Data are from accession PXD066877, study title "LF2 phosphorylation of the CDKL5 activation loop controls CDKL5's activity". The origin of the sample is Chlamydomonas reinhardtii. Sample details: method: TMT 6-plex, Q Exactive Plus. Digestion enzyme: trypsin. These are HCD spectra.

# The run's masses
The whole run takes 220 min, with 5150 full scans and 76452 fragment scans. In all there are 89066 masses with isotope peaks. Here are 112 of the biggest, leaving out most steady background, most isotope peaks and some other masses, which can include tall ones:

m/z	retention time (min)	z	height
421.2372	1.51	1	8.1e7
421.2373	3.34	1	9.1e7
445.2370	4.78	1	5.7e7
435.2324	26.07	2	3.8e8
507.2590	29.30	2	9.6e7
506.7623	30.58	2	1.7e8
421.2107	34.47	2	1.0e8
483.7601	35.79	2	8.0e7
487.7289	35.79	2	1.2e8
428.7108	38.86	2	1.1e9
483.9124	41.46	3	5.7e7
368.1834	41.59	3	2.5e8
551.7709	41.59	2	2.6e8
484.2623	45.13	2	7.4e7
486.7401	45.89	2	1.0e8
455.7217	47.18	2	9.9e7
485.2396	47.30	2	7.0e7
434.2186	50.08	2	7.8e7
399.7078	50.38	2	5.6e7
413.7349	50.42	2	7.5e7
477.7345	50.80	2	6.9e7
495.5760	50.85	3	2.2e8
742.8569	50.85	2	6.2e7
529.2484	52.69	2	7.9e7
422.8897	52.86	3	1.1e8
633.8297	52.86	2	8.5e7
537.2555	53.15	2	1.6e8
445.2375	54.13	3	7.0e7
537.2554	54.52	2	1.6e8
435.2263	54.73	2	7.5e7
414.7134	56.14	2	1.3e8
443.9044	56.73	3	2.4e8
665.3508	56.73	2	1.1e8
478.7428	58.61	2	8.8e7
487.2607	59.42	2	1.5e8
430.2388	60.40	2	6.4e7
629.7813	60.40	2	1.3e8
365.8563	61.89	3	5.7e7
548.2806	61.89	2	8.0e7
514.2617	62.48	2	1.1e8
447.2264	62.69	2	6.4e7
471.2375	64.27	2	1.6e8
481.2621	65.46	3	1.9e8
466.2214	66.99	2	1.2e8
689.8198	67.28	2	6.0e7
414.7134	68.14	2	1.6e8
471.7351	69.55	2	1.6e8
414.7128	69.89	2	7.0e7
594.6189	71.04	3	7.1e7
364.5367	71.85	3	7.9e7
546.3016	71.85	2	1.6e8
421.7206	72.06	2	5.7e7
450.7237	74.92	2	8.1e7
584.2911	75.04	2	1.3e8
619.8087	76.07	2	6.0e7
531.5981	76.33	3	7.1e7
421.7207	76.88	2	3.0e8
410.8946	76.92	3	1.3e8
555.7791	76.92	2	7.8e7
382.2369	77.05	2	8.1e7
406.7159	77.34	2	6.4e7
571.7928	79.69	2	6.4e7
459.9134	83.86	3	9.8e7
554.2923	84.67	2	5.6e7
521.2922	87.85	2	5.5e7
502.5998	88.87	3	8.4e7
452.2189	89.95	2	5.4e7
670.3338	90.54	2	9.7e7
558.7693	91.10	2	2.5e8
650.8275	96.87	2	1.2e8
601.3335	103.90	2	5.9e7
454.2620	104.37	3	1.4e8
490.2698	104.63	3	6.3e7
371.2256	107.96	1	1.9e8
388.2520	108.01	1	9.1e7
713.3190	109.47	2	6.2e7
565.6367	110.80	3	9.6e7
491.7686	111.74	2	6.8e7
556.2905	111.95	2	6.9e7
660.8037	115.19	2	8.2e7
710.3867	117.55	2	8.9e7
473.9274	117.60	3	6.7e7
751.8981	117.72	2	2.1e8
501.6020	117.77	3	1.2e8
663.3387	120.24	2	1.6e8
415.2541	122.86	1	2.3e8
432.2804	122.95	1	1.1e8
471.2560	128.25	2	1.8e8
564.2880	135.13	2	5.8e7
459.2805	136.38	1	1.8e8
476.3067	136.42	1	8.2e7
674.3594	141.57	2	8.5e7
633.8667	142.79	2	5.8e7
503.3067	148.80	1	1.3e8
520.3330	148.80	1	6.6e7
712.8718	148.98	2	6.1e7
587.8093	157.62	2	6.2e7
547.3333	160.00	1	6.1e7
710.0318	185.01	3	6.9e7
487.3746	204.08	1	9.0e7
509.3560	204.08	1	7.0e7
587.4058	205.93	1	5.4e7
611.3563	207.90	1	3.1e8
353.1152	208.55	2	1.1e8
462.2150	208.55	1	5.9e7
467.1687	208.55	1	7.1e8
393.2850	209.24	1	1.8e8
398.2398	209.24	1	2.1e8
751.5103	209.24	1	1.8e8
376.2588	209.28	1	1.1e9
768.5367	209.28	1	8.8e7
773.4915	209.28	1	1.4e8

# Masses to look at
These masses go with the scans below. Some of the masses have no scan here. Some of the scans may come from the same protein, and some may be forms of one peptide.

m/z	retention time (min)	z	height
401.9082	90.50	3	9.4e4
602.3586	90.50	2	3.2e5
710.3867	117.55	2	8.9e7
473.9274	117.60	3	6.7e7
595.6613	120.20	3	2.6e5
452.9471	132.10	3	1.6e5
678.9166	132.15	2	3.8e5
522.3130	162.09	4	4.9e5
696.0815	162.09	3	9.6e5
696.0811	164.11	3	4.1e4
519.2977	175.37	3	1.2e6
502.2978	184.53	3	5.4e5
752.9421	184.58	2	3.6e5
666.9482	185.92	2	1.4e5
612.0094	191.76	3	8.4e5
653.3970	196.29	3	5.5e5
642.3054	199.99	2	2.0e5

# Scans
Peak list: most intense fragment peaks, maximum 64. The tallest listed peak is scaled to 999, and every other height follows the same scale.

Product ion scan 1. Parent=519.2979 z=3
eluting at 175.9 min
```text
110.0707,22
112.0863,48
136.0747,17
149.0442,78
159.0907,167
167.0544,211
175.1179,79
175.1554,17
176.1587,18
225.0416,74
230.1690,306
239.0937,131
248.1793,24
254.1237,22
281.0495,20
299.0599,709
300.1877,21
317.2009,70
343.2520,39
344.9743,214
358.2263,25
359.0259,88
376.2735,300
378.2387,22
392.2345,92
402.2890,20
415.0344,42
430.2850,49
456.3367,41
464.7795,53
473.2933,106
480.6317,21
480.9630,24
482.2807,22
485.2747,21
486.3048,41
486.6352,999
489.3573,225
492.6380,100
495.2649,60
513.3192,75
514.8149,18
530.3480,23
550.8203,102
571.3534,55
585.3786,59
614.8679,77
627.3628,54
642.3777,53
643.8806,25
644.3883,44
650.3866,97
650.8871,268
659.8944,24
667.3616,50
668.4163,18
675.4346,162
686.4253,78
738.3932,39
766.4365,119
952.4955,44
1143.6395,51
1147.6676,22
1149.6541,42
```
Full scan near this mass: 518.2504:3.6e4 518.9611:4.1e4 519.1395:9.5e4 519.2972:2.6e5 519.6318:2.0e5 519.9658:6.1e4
Likeliest peptide: [+229.1629]-LLETMAGQGLHR via the M+1 peak
How sure: favoured, 80%
Source protein: CBS domain-containing protein (CHLRE_12g528000v5, A8J5B8), if the peptide is right
Fragment ions: imm(H) = 110.0707, imm(R-NH3) = 112.0863, y1 = 175.1179, whole tag = 230.1690, b1 = 343.2520, b2 = 456.3367, y4 = 482.2807, b3 = 585.3786, y6 = 667.3616, b4-H2O = 668.4163, b4 = 686.4253, y7 = 738.3932

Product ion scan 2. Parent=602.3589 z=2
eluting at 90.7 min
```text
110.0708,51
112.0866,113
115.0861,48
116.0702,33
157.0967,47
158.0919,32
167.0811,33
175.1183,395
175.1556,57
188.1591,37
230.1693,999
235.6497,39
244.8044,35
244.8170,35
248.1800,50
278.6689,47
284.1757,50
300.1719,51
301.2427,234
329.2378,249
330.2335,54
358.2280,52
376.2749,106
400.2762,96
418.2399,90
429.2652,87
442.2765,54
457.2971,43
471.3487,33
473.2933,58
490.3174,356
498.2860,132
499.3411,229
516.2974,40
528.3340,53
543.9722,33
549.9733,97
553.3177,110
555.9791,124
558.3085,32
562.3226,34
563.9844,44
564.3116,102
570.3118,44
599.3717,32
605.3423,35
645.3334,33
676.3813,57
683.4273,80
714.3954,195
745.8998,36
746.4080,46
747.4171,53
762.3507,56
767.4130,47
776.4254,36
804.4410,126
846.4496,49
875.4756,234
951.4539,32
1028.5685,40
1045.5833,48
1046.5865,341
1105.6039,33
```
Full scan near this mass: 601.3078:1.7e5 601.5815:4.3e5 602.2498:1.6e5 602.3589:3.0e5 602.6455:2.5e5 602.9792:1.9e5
Likeliest peptide: [+229.1629]-VAGAADNK[+229.1629]
How sure: secure, 99%
Source protein: CBS domain-containing protein (CHLRE_12g528000v5, A8J5B8)
Fragment ions: whole tag = 230.1693, a1 = 301.2427, b1 = 329.2378, y1 = 376.2749, b2 = 400.2762, b3 = 457.2971, y2-NH3 = 473.2933, y2 = 490.3174, b4 = 528.3340, b5 = 599.3717, y3 = 605.3423, y4 = 676.3813, b6 = 714.3954, y5 = 747.4171, y6 = 804.4410, y7 = 875.4756

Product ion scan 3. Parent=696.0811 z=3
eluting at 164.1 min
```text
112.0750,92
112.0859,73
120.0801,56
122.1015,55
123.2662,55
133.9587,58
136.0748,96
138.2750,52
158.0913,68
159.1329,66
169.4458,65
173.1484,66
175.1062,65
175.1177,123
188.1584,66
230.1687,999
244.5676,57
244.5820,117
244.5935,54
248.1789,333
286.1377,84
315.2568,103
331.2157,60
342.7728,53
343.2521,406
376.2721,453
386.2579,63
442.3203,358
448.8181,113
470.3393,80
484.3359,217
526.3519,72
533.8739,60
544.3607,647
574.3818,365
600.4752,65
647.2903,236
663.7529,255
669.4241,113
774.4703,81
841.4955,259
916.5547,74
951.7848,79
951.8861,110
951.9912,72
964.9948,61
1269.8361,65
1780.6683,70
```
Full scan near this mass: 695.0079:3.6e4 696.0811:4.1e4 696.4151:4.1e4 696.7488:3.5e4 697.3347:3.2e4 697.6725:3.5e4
Likeliest peptide: [+229.1629]-IVPK[+229.1629]APT[+79.9663]PAEPAK[+229.1629]
How sure: secure, 99%
Source protein: Uncharacterized protein (CHLRE_12g498200v5, A8JGK2)
Fragment ions: whole tag = 230.1687, a1 = 315.2568, b1 = 343.2521, y1 = 376.2721, b2 = 442.3203, b4²⁺ = 448.8181, b5²⁺ = 484.3359, y3-H2O = 526.3519, y3 = 544.3607, b7-H3PO4²⁺ = 574.3818, y6 = 841.4955

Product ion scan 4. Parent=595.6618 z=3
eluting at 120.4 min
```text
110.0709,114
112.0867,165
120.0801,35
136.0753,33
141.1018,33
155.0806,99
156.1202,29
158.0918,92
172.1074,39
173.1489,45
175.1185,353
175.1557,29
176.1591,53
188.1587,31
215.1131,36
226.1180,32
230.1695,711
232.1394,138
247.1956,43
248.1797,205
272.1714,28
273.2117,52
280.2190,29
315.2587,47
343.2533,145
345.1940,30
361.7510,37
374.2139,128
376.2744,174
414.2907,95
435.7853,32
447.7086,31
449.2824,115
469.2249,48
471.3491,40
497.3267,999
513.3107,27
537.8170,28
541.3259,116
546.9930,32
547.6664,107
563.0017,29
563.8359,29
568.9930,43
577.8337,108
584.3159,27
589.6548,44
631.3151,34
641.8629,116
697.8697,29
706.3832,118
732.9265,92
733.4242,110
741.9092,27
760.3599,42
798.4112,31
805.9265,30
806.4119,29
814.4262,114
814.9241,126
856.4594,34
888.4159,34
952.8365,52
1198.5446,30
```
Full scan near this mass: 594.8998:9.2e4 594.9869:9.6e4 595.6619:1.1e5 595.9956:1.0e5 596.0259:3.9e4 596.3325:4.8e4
Likeliest peptide: [+229.1629]-K[+229.1629]YFQEQEAAGR
How sure: secure, 99%
Source protein: Uncharacterized protein (CHLRE_12g498200v5, A8JGK2)
Fragment ions: imm(R-NH3) = 112.0867, imm(F) = 120.0801, imm(Y) = 136.0753, y1-NH3 = 158.0918, y1 = 175.1185, y2-NH3 = 215.1131, whole tag = 230.1695, y2 = 232.1394, y4 = 374.2139, b3²⁺ = 449.2824, b4²⁺ = 513.3107, b5²⁺ = 577.8337, parent-H2O³⁺ = 589.6548, y6 = 631.3151, b6²⁺ = 641.8629, b7-NH3²⁺ = 697.8697, b7²⁺ = 706.3832, y7 = 760.3599, b10²⁺ = 805.9265, y8 = 888.4159, y10 = 1198.5446

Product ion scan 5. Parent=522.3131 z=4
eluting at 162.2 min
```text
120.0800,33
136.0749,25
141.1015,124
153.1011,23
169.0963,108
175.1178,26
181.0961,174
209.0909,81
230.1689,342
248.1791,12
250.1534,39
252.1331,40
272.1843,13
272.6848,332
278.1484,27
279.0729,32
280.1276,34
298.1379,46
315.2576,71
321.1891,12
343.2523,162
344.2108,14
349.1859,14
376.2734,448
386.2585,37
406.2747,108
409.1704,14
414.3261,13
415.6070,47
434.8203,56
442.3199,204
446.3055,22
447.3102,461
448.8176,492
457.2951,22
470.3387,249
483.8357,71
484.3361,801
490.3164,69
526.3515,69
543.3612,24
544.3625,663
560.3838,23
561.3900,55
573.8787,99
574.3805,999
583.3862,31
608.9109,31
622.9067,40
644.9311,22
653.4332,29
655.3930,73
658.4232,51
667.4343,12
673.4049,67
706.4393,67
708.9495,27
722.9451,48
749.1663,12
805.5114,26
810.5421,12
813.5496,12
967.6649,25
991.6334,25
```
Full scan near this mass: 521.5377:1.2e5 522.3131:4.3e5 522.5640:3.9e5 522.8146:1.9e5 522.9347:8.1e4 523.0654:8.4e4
The same neutral mass as scan 3, at another charge, but 2 min earlier. The peaks in common include that scan's b1, b2, b4²⁺, b5²⁺, y1 and y3.
Likeliest peptide: [+229.1629]-IVPK[+229.1629]APT[+79.9663]PAEPAK[+229.1629]
How sure: secure, 99%
Source protein: Uncharacterized protein (CHLRE_12g498200v5, A8JGK2)
Fragment ions: internal-AP-CO = 141.1015, internal-AP = 169.0963, whole tag = 230.1689, y3²⁺ = 272.6848, internal-PT[+79.9663] = 279.0729, internal-PAE-H2O = 280.1276, internal-PAE = 298.1379, a1 = 315.2576, b1 = 343.2523, y1 = 376.2734, a2 = 414.3261, b2 = 442.3199, y2 = 447.3102, b4²⁺ = 448.8176, b5²⁺ = 484.3361, y3-H2O = 526.3515, y3 = 544.3625, b7-H3PO4²⁺ = 574.3805, b8-H3PO4²⁺ = 622.9067, y4-H2O = 655.3930, b9-H3PO4²⁺ = 658.4232, y4 = 673.4049, b10-H3PO4²⁺ = 722.9451, b5 = 967.6649

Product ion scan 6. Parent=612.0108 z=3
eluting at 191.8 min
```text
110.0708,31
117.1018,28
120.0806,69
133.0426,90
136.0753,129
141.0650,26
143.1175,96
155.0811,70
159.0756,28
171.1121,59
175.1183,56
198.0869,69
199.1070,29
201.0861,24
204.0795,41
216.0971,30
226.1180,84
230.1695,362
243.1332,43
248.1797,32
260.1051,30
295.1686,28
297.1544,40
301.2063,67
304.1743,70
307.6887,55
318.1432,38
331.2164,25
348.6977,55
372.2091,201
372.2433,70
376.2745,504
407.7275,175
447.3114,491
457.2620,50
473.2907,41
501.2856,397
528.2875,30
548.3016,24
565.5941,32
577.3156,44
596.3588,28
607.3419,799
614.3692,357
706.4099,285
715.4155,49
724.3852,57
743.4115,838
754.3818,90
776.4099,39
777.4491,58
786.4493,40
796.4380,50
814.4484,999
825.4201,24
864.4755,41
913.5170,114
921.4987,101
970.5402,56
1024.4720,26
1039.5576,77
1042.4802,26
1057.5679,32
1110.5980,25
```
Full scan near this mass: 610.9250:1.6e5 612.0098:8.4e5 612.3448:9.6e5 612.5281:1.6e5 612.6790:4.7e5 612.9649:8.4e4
Likeliest peptide: [+229.1629]-AAELEAVGSAVC[+57.0215]AK[+229.1629]
How sure: secure, 99%
Source protein: CBS domain-containing protein (CHLRE_12g528000v5, A8J5B8)
Fragment ions: imm(C(cam)) = 133.0426, internal-SA-H2O = 141.0650, internal-AV-CO = 143.1175, internal-SA = 159.0756, internal-AV = 171.1121, internal-GSA-H2O = 198.0869, internal-AE = 201.0861, internal-GSA = 216.0971, whole tag = 230.1695, internal-EL = 243.1332, internal-VC[+57.0215] = 260.1051, b1 = 301.2063, y3²⁺ = 304.1743, b2 = 372.2433, y1 = 376.2745, y2 = 447.3114, a3 = 473.2907, b3 = 501.2856, b4-H2O = 596.3588, y3 = 607.3419, b4 = 614.3692, y4 = 706.4099, a5 = 715.4155, b5 = 743.4115, y5 = 777.4491, a6 = 786.4493, b6-H2O = 796.4380, b6 = 814.4484, y6 = 864.4755, b7 = 913.5170, y7 = 921.4987, b8 = 970.5402, b9-H2O = 1039.5576, b9 = 1057.5679, b10-H2O = 1110.5980

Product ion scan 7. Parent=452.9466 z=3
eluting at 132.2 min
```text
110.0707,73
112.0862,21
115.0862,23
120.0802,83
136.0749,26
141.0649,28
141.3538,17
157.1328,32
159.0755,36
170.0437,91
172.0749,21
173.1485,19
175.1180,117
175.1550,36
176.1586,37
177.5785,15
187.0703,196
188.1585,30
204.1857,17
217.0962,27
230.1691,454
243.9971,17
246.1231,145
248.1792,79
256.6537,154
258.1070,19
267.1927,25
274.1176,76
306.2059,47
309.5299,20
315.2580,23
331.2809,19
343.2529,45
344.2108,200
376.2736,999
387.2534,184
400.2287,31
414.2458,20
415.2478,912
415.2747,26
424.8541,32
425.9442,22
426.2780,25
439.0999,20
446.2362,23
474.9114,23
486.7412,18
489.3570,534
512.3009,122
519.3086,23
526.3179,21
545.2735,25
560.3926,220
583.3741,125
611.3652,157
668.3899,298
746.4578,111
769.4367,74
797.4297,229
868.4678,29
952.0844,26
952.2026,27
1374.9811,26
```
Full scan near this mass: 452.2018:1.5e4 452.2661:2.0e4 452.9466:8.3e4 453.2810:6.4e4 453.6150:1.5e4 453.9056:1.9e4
Likeliest peptide: [+229.1629]-NAPVGEALK[+229.1629]
How sure: secure, 99%
Source protein: CBS domain-containing protein (CHLRE_12g528000v5, A8J5B8)
Fragment ions: internal-GE-CO = 159.0755, internal-GE = 187.0703, whole tag = 230.1691, internal-GEA = 258.1070, b1 = 344.2108, y1 = 376.2736, a2 = 387.2534, b2 = 415.2478, y2 = 489.3570, b3 = 512.3009, y3 = 560.3926, a4 = 583.3741, b4 = 611.3652, b5 = 668.3899, y5 = 746.4578, a6 = 769.4367, b6 = 797.4297, b7 = 868.4678

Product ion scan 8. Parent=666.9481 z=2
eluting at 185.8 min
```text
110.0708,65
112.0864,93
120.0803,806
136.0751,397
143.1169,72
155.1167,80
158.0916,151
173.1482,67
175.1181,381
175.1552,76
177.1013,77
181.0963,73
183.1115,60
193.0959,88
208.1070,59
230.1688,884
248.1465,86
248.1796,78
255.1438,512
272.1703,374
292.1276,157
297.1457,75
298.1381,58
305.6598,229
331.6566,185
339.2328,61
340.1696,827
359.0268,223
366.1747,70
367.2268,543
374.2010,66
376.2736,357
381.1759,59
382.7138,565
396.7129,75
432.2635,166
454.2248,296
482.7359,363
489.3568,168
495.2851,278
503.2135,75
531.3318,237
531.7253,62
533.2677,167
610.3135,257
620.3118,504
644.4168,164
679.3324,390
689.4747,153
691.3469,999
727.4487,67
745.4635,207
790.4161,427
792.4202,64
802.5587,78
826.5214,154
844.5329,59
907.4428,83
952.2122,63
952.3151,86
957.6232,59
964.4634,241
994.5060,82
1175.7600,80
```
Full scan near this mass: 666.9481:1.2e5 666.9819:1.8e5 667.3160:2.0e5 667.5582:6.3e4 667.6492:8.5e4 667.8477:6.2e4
Likeliest peptide: [+229.1629]-TTVLTVIK[+229.1629]
How sure: probable, 90%
Source protein: CBS domain-containing protein (CHLRE_12g528000v5, A8J5B8)
Fragment ions: whole tag = 230.1688, y1 = 376.2736, b2 = 432.2635, y2 = 489.3568, b3 = 531.3318, b4 = 644.4168, y4 = 689.4747, b5-H2O = 727.4487, b5 = 745.4635, y5 = 802.5587, b6-H2O = 826.5214, b6 = 844.5329, b7 = 957.6232

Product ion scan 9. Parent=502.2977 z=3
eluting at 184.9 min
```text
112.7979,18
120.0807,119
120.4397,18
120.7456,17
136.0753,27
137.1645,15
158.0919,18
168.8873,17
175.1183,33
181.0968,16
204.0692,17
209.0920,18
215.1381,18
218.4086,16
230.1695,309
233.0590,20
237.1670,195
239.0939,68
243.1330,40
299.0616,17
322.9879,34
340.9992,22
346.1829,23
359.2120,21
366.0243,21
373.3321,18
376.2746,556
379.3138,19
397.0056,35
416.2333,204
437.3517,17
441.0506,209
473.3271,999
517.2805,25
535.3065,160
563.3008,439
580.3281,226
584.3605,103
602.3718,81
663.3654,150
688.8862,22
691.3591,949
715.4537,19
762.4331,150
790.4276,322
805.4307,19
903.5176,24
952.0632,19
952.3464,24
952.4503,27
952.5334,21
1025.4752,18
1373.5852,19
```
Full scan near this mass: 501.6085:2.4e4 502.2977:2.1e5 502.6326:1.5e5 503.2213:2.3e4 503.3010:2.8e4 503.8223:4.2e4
Likeliest peptide: [+229.1629]-EGFQVLEPK[+229.1629]
How sure: secure, 99%
Source protein: CBS domain-containing protein (CHLRE_12g528000v5, A8J5B8)
Fragment ions: imm(F) = 120.0807, internal-LE-CO = 215.1381, whole tag = 230.1695, y2²⁺ = 237.1670, internal-LE = 243.1330, b1 = 359.2120, y1 = 376.2746, b2 = 416.2333, y2 = 473.3271, a3 = 535.3065, b3 = 563.3008, y3-H2O = 584.3605, y3 = 602.3718, a4 = 663.3654, b4 = 691.3591, y4 = 715.4537, a5 = 762.4331, b5 = 790.4276, b6 = 903.5176

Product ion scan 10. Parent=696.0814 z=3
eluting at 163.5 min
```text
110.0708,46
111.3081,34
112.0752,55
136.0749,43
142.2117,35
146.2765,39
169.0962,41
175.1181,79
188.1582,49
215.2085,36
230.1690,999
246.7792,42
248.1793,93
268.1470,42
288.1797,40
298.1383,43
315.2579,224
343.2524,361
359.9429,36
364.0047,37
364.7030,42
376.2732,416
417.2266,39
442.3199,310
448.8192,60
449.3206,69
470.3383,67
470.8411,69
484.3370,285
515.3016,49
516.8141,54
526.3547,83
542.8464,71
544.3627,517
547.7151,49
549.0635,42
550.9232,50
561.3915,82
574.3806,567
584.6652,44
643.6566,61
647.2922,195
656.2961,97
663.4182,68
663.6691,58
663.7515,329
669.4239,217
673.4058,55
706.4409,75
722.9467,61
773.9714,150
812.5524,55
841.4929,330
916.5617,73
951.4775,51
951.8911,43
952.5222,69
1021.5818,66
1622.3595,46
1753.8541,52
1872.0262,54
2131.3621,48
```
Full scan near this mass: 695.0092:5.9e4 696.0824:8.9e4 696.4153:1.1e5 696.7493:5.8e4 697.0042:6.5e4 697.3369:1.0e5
Same precursor as scan 3. Shared peaks include that scan's b1, b2, b4²⁺, b5²⁺, y1, y3 and y6.
Likeliest peptide: [+229.1629]-IVPK[+229.1629]APT[+79.9663]PAEPAK[+229.1629]
How sure: secure, 99%
Source protein: Uncharacterized protein (CHLRE_12g498200v5, A8JGK2)
Fragment ions: internal-AP = 169.0962, whole tag = 230.1690, internal-PAE = 298.1383, a1 = 315.2579, b1 = 343.2524, y1 = 376.2732, b2 = 442.3199, b4²⁺ = 448.8192, b4²⁺ M+1 = 449.3206, b5²⁺ = 484.3370, y3-H2O = 526.3547, y3 = 544.3627, b7-H3PO4²⁺ = 574.3806, parent-H3PO4³⁺ = 663.4182, y4 = 673.4058, b10-H3PO4²⁺ = 722.9467, y11-H3PO4²⁺ = 773.9714, y6 = 841.4929, y8-H3PO4 = 1021.5818

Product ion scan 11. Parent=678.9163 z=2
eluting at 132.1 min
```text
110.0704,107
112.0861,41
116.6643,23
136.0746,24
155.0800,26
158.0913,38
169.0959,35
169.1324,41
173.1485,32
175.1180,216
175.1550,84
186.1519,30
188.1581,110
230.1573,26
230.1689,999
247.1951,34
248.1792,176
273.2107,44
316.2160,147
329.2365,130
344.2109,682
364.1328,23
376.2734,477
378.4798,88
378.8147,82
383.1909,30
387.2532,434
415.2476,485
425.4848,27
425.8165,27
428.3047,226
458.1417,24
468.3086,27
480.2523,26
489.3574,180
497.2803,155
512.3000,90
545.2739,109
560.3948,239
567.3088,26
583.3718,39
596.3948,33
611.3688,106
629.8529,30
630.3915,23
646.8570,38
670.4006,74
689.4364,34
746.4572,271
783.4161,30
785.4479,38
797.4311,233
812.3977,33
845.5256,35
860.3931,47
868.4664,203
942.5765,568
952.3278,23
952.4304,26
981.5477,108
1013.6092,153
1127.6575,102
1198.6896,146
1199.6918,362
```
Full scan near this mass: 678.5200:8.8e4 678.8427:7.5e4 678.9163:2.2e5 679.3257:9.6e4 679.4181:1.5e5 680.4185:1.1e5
Same neutral mass as scan 7, at another charge and at about the same time. Shared peaks include scan 7's b3, b4, b6, b7, y1, y2, y3 and y5.
Likeliest peptide: [+229.1629]-NAPVGEALK[+229.1629]
How sure: secure, 99%
Source protein: CBS domain-containing protein (CHLRE_12g528000v5, A8J5B8)
Fragment ions: internal-AP = 169.0959, whole tag = 230.1689, a1 = 316.2160, b1 = 344.2109, y1 = 376.2734, internal-PVGE = 383.1909, a2 = 387.2532, b2 = 415.2476, y2 = 489.3574, b3 = 512.3000, y3 = 560.3948, internal-PVGEAL = 567.3088, a4 = 583.3718, b4 = 611.3688, parent-NH3²⁺ = 670.4006, y4 = 689.4364, y5 = 746.4572, b6 = 797.4311, y6 = 845.5256, b7 = 868.4664, y7 = 942.5765, b8 = 981.5477, y8 = 1013.6092

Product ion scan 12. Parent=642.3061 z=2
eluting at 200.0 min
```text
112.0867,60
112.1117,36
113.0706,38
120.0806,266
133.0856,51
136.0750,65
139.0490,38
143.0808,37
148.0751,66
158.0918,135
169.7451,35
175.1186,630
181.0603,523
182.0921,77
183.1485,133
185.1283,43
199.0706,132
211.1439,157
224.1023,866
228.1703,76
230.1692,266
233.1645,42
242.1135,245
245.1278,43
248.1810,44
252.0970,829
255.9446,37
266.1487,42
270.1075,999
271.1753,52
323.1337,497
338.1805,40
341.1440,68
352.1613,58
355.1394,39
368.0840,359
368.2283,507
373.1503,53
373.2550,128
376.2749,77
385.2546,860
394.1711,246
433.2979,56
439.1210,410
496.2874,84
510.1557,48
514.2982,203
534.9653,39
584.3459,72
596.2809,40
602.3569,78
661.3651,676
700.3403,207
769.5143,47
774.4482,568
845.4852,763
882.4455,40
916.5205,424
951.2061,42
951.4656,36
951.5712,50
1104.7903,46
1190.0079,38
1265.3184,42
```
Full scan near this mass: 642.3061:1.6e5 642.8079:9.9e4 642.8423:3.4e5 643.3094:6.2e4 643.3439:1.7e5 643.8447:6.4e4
Likeliest peptide: [+42.0106]-SS[+79.9663]AAALFEPLR
How sure: probable, 85%
Lower-ranked matches: [+42.0106]-S[+79.9663]SAAALFEPLR (outside chance, 10%)
The peaks do not settle the modification site.
Source protein: CBS domain-containing protein (CHLRE_12g528000v5, A8J5B8)
Fragment ions, taking the likeliest candidate: imm(R-NH3) = 112.0867, imm(F) = 120.0806, internal-AA = 143.0808, y1-NH3 = 158.0918, y1 = 175.1186, internal-PL-CO = 183.1485, internal-AL = 185.1283, b2-H3PO4 = 199.0706, internal-PL = 211.1439, b3-H3PO4 = 270.1075, y2-NH3 = 271.1753, b4-H3PO4 = 341.1440, b3 = 368.0840, y3-NH3 = 368.2283, y3 = 385.2546, b4 = 439.1210, y4-H2O = 496.2874, b5 = 510.1557, y4 = 514.2982, y5 = 661.3651, y6 = 774.4482, y7 = 845.4852, y8 = 916.5205

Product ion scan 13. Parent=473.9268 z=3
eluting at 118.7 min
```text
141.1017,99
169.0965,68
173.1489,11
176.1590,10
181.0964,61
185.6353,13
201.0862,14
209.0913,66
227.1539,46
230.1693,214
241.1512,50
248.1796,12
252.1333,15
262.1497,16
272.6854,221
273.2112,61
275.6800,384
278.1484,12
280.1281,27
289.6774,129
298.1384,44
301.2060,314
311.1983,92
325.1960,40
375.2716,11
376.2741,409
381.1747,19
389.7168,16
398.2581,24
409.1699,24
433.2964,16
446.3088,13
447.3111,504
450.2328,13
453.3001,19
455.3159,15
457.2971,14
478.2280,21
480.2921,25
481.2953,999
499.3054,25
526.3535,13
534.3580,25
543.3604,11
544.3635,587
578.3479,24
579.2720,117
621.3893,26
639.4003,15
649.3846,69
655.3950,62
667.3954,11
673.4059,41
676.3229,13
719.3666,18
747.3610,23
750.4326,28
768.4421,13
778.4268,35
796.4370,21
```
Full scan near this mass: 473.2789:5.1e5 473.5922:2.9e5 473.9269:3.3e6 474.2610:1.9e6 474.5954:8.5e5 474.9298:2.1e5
Relative to scan 10, the neutral mass is about 666.46 Da lighter. The peaks in common include that scan's y1, y3 and y4.
Likeliest peptide: [+229.1629]-APT[+79.9663]PAEPAK[+229.1629]
How sure: secure, 99%
Source protein: Uncharacterized protein (CHLRE_12g498200v5, A8JGK2)
Fragment ions: internal-PA-CO = 141.1017, internal-PA = 169.0965, internal-AE = 201.0862, whole tag = 230.1693, y3²⁺ = 272.6854, a1 = 273.2112, internal-PAE-H2O = 280.1281, internal-PAE = 298.1384, b1 = 301.2060, y1 = 376.2741, b2 = 398.2581, y2 = 447.3111, b3-H3PO4 = 481.2953, y3-H2O = 526.3535, y3 = 544.3635, b4-H3PO4 = 578.3479, b3 = 579.2720, b5-H3PO4 = 649.3846, y4-H2O = 655.3950, y4 = 673.4059, b4 = 676.3229, a5 = 719.3666, b5 = 747.3610, b6-H3PO4 = 778.4268

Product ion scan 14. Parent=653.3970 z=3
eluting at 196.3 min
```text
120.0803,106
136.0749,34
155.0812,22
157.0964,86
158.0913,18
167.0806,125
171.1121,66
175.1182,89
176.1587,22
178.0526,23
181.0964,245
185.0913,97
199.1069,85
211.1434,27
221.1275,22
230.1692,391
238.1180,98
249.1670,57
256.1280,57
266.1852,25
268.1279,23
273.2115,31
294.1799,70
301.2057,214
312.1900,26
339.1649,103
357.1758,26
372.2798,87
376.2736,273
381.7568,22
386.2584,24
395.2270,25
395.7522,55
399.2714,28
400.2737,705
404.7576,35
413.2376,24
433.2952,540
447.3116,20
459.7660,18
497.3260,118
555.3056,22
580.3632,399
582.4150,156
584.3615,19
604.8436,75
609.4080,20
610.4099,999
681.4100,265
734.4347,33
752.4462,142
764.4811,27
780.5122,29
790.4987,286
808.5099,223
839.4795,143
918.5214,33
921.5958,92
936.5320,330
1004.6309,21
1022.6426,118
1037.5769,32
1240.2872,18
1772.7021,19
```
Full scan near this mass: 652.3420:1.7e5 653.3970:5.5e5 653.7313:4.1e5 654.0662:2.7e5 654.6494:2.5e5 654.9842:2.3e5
Likeliest peptide: [+229.1629]-AVPLPTLTPSATFGK[+229.1629]
How sure: secure, 99%
Source protein: CBS domain-containing protein (CHLRE_12g528000v5, A8J5B8)
Fragment ions: imm(F) = 120.0803, internal-PS-CO = 157.0964, internal-PS-H2O = 167.0806, internal-PT-CO = 171.1121, internal-PT-H2O = 181.0964, internal-PS = 185.0913, internal-PT = 199.1069, internal-PL = 211.1434, whole tag = 230.1692, internal-PSA-H2O = 238.1180, internal-PSA = 256.1280, a1 = 273.2115, internal-LPT-H2O = 294.1799, b1 = 301.2057, internal-LPT = 312.1900, internal-TPSA = 357.1758, a2 = 372.2798, y1 = 376.2736, b2 = 400.2737, internal-PTLT = 413.2376, y2 = 433.2952, y7-H2O²⁺ = 459.7660, b3 = 497.3260, y3 = 580.3632, a4 = 582.4150, b4 = 610.4099, y4 = 681.4100, y5-H2O = 734.4347, y5 = 752.4462, a6 = 780.5122, b6-H2O = 790.4987, b6 = 808.5099, y6 = 839.4795, y7-H2O = 918.5214, b7 = 921.5958, y7 = 936.5320, b8-H2O = 1004.6309, b8 = 1022.6426, y8 = 1037.5769

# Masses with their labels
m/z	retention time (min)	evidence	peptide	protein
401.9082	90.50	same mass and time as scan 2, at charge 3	[+229.1629]-VAGAADNK[+229.1629]	CBS domain-containing protein (A8J5B8)
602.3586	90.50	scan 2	[+229.1629]-VAGAADNK[+229.1629]	CBS domain-containing protein (A8J5B8)
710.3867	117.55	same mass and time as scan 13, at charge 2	[+229.1629]-APT[+79.9663]PAEPAK[+229.1629]	Uncharacterized protein (A8JGK2)
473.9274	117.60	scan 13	[+229.1629]-APT[+79.9663]PAEPAK[+229.1629]	Uncharacterized protein (A8JGK2)
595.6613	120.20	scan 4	[+229.1629]-K[+229.1629]YFQEQEAAGR	Uncharacterized protein (A8JGK2)
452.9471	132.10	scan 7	[+229.1629]-NAPVGEALK[+229.1629]	CBS domain-containing protein (A8J5B8)
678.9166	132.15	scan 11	[+229.1629]-NAPVGEALK[+229.1629]	CBS domain-containing protein (A8J5B8)
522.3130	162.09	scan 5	[+229.1629]-IVPK[+229.1629]APT[+79.9663]PAEPAK[+229.1629]	Uncharacterized protein (A8JGK2)
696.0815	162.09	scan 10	[+229.1629]-IVPK[+229.1629]APT[+79.9663]PAEPAK[+229.1629]	Uncharacterized protein (A8JGK2)
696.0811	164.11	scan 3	[+229.1629]-IVPK[+229.1629]APT[+79.9663]PAEPAK[+229.1629]	Uncharacterized protein (A8JGK2)
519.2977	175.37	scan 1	[+229.1629]-LLETMAGQGLHR via the M+1 peak (uncertain)	CBS domain-containing protein (A8J5B8), if the peptide is right
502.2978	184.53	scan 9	[+229.1629]-EGFQVLEPK[+229.1629]	CBS domain-containing protein (A8J5B8)
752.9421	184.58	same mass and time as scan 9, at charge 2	[+229.1629]-EGFQVLEPK[+229.1629]	CBS domain-containing protein (A8J5B8)
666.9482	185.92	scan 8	[+229.1629]-TTVLTVIK[+229.1629]	CBS domain-containing protein (A8J5B8)
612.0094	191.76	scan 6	[+229.1629]-AAELEAVGSAVC[+57.0215]AK[+229.1629]	CBS domain-containing protein (A8J5B8)
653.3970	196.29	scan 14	[+229.1629]-AVPLPTLTPSATFGK[+229.1629]	CBS domain-containing protein (A8J5B8)
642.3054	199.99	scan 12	[+42.0106]-SS[+79.9663]AAALFEPLR (site uncertain)	CBS domain-containing protein (A8J5B8)

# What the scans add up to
- Scans 2, 6, 7, 8, 9, 11, 12 and 14: 7 peptides of CBS domain-containing protein (CHLRE_12g528000v5, A8J5B8). These scans cover residues 2-12, 37-45, 98-111, 130-146, 305-312 and 319-333 of its 409 residues. Scan 1 may belong here too.
- Scans 3, 4, 5, 10 and 13: 3 peptides of Uncharacterized protein (CHLRE_12g498200v5, A8JGK2). These scans cover residues 31-54 of its 156 residues.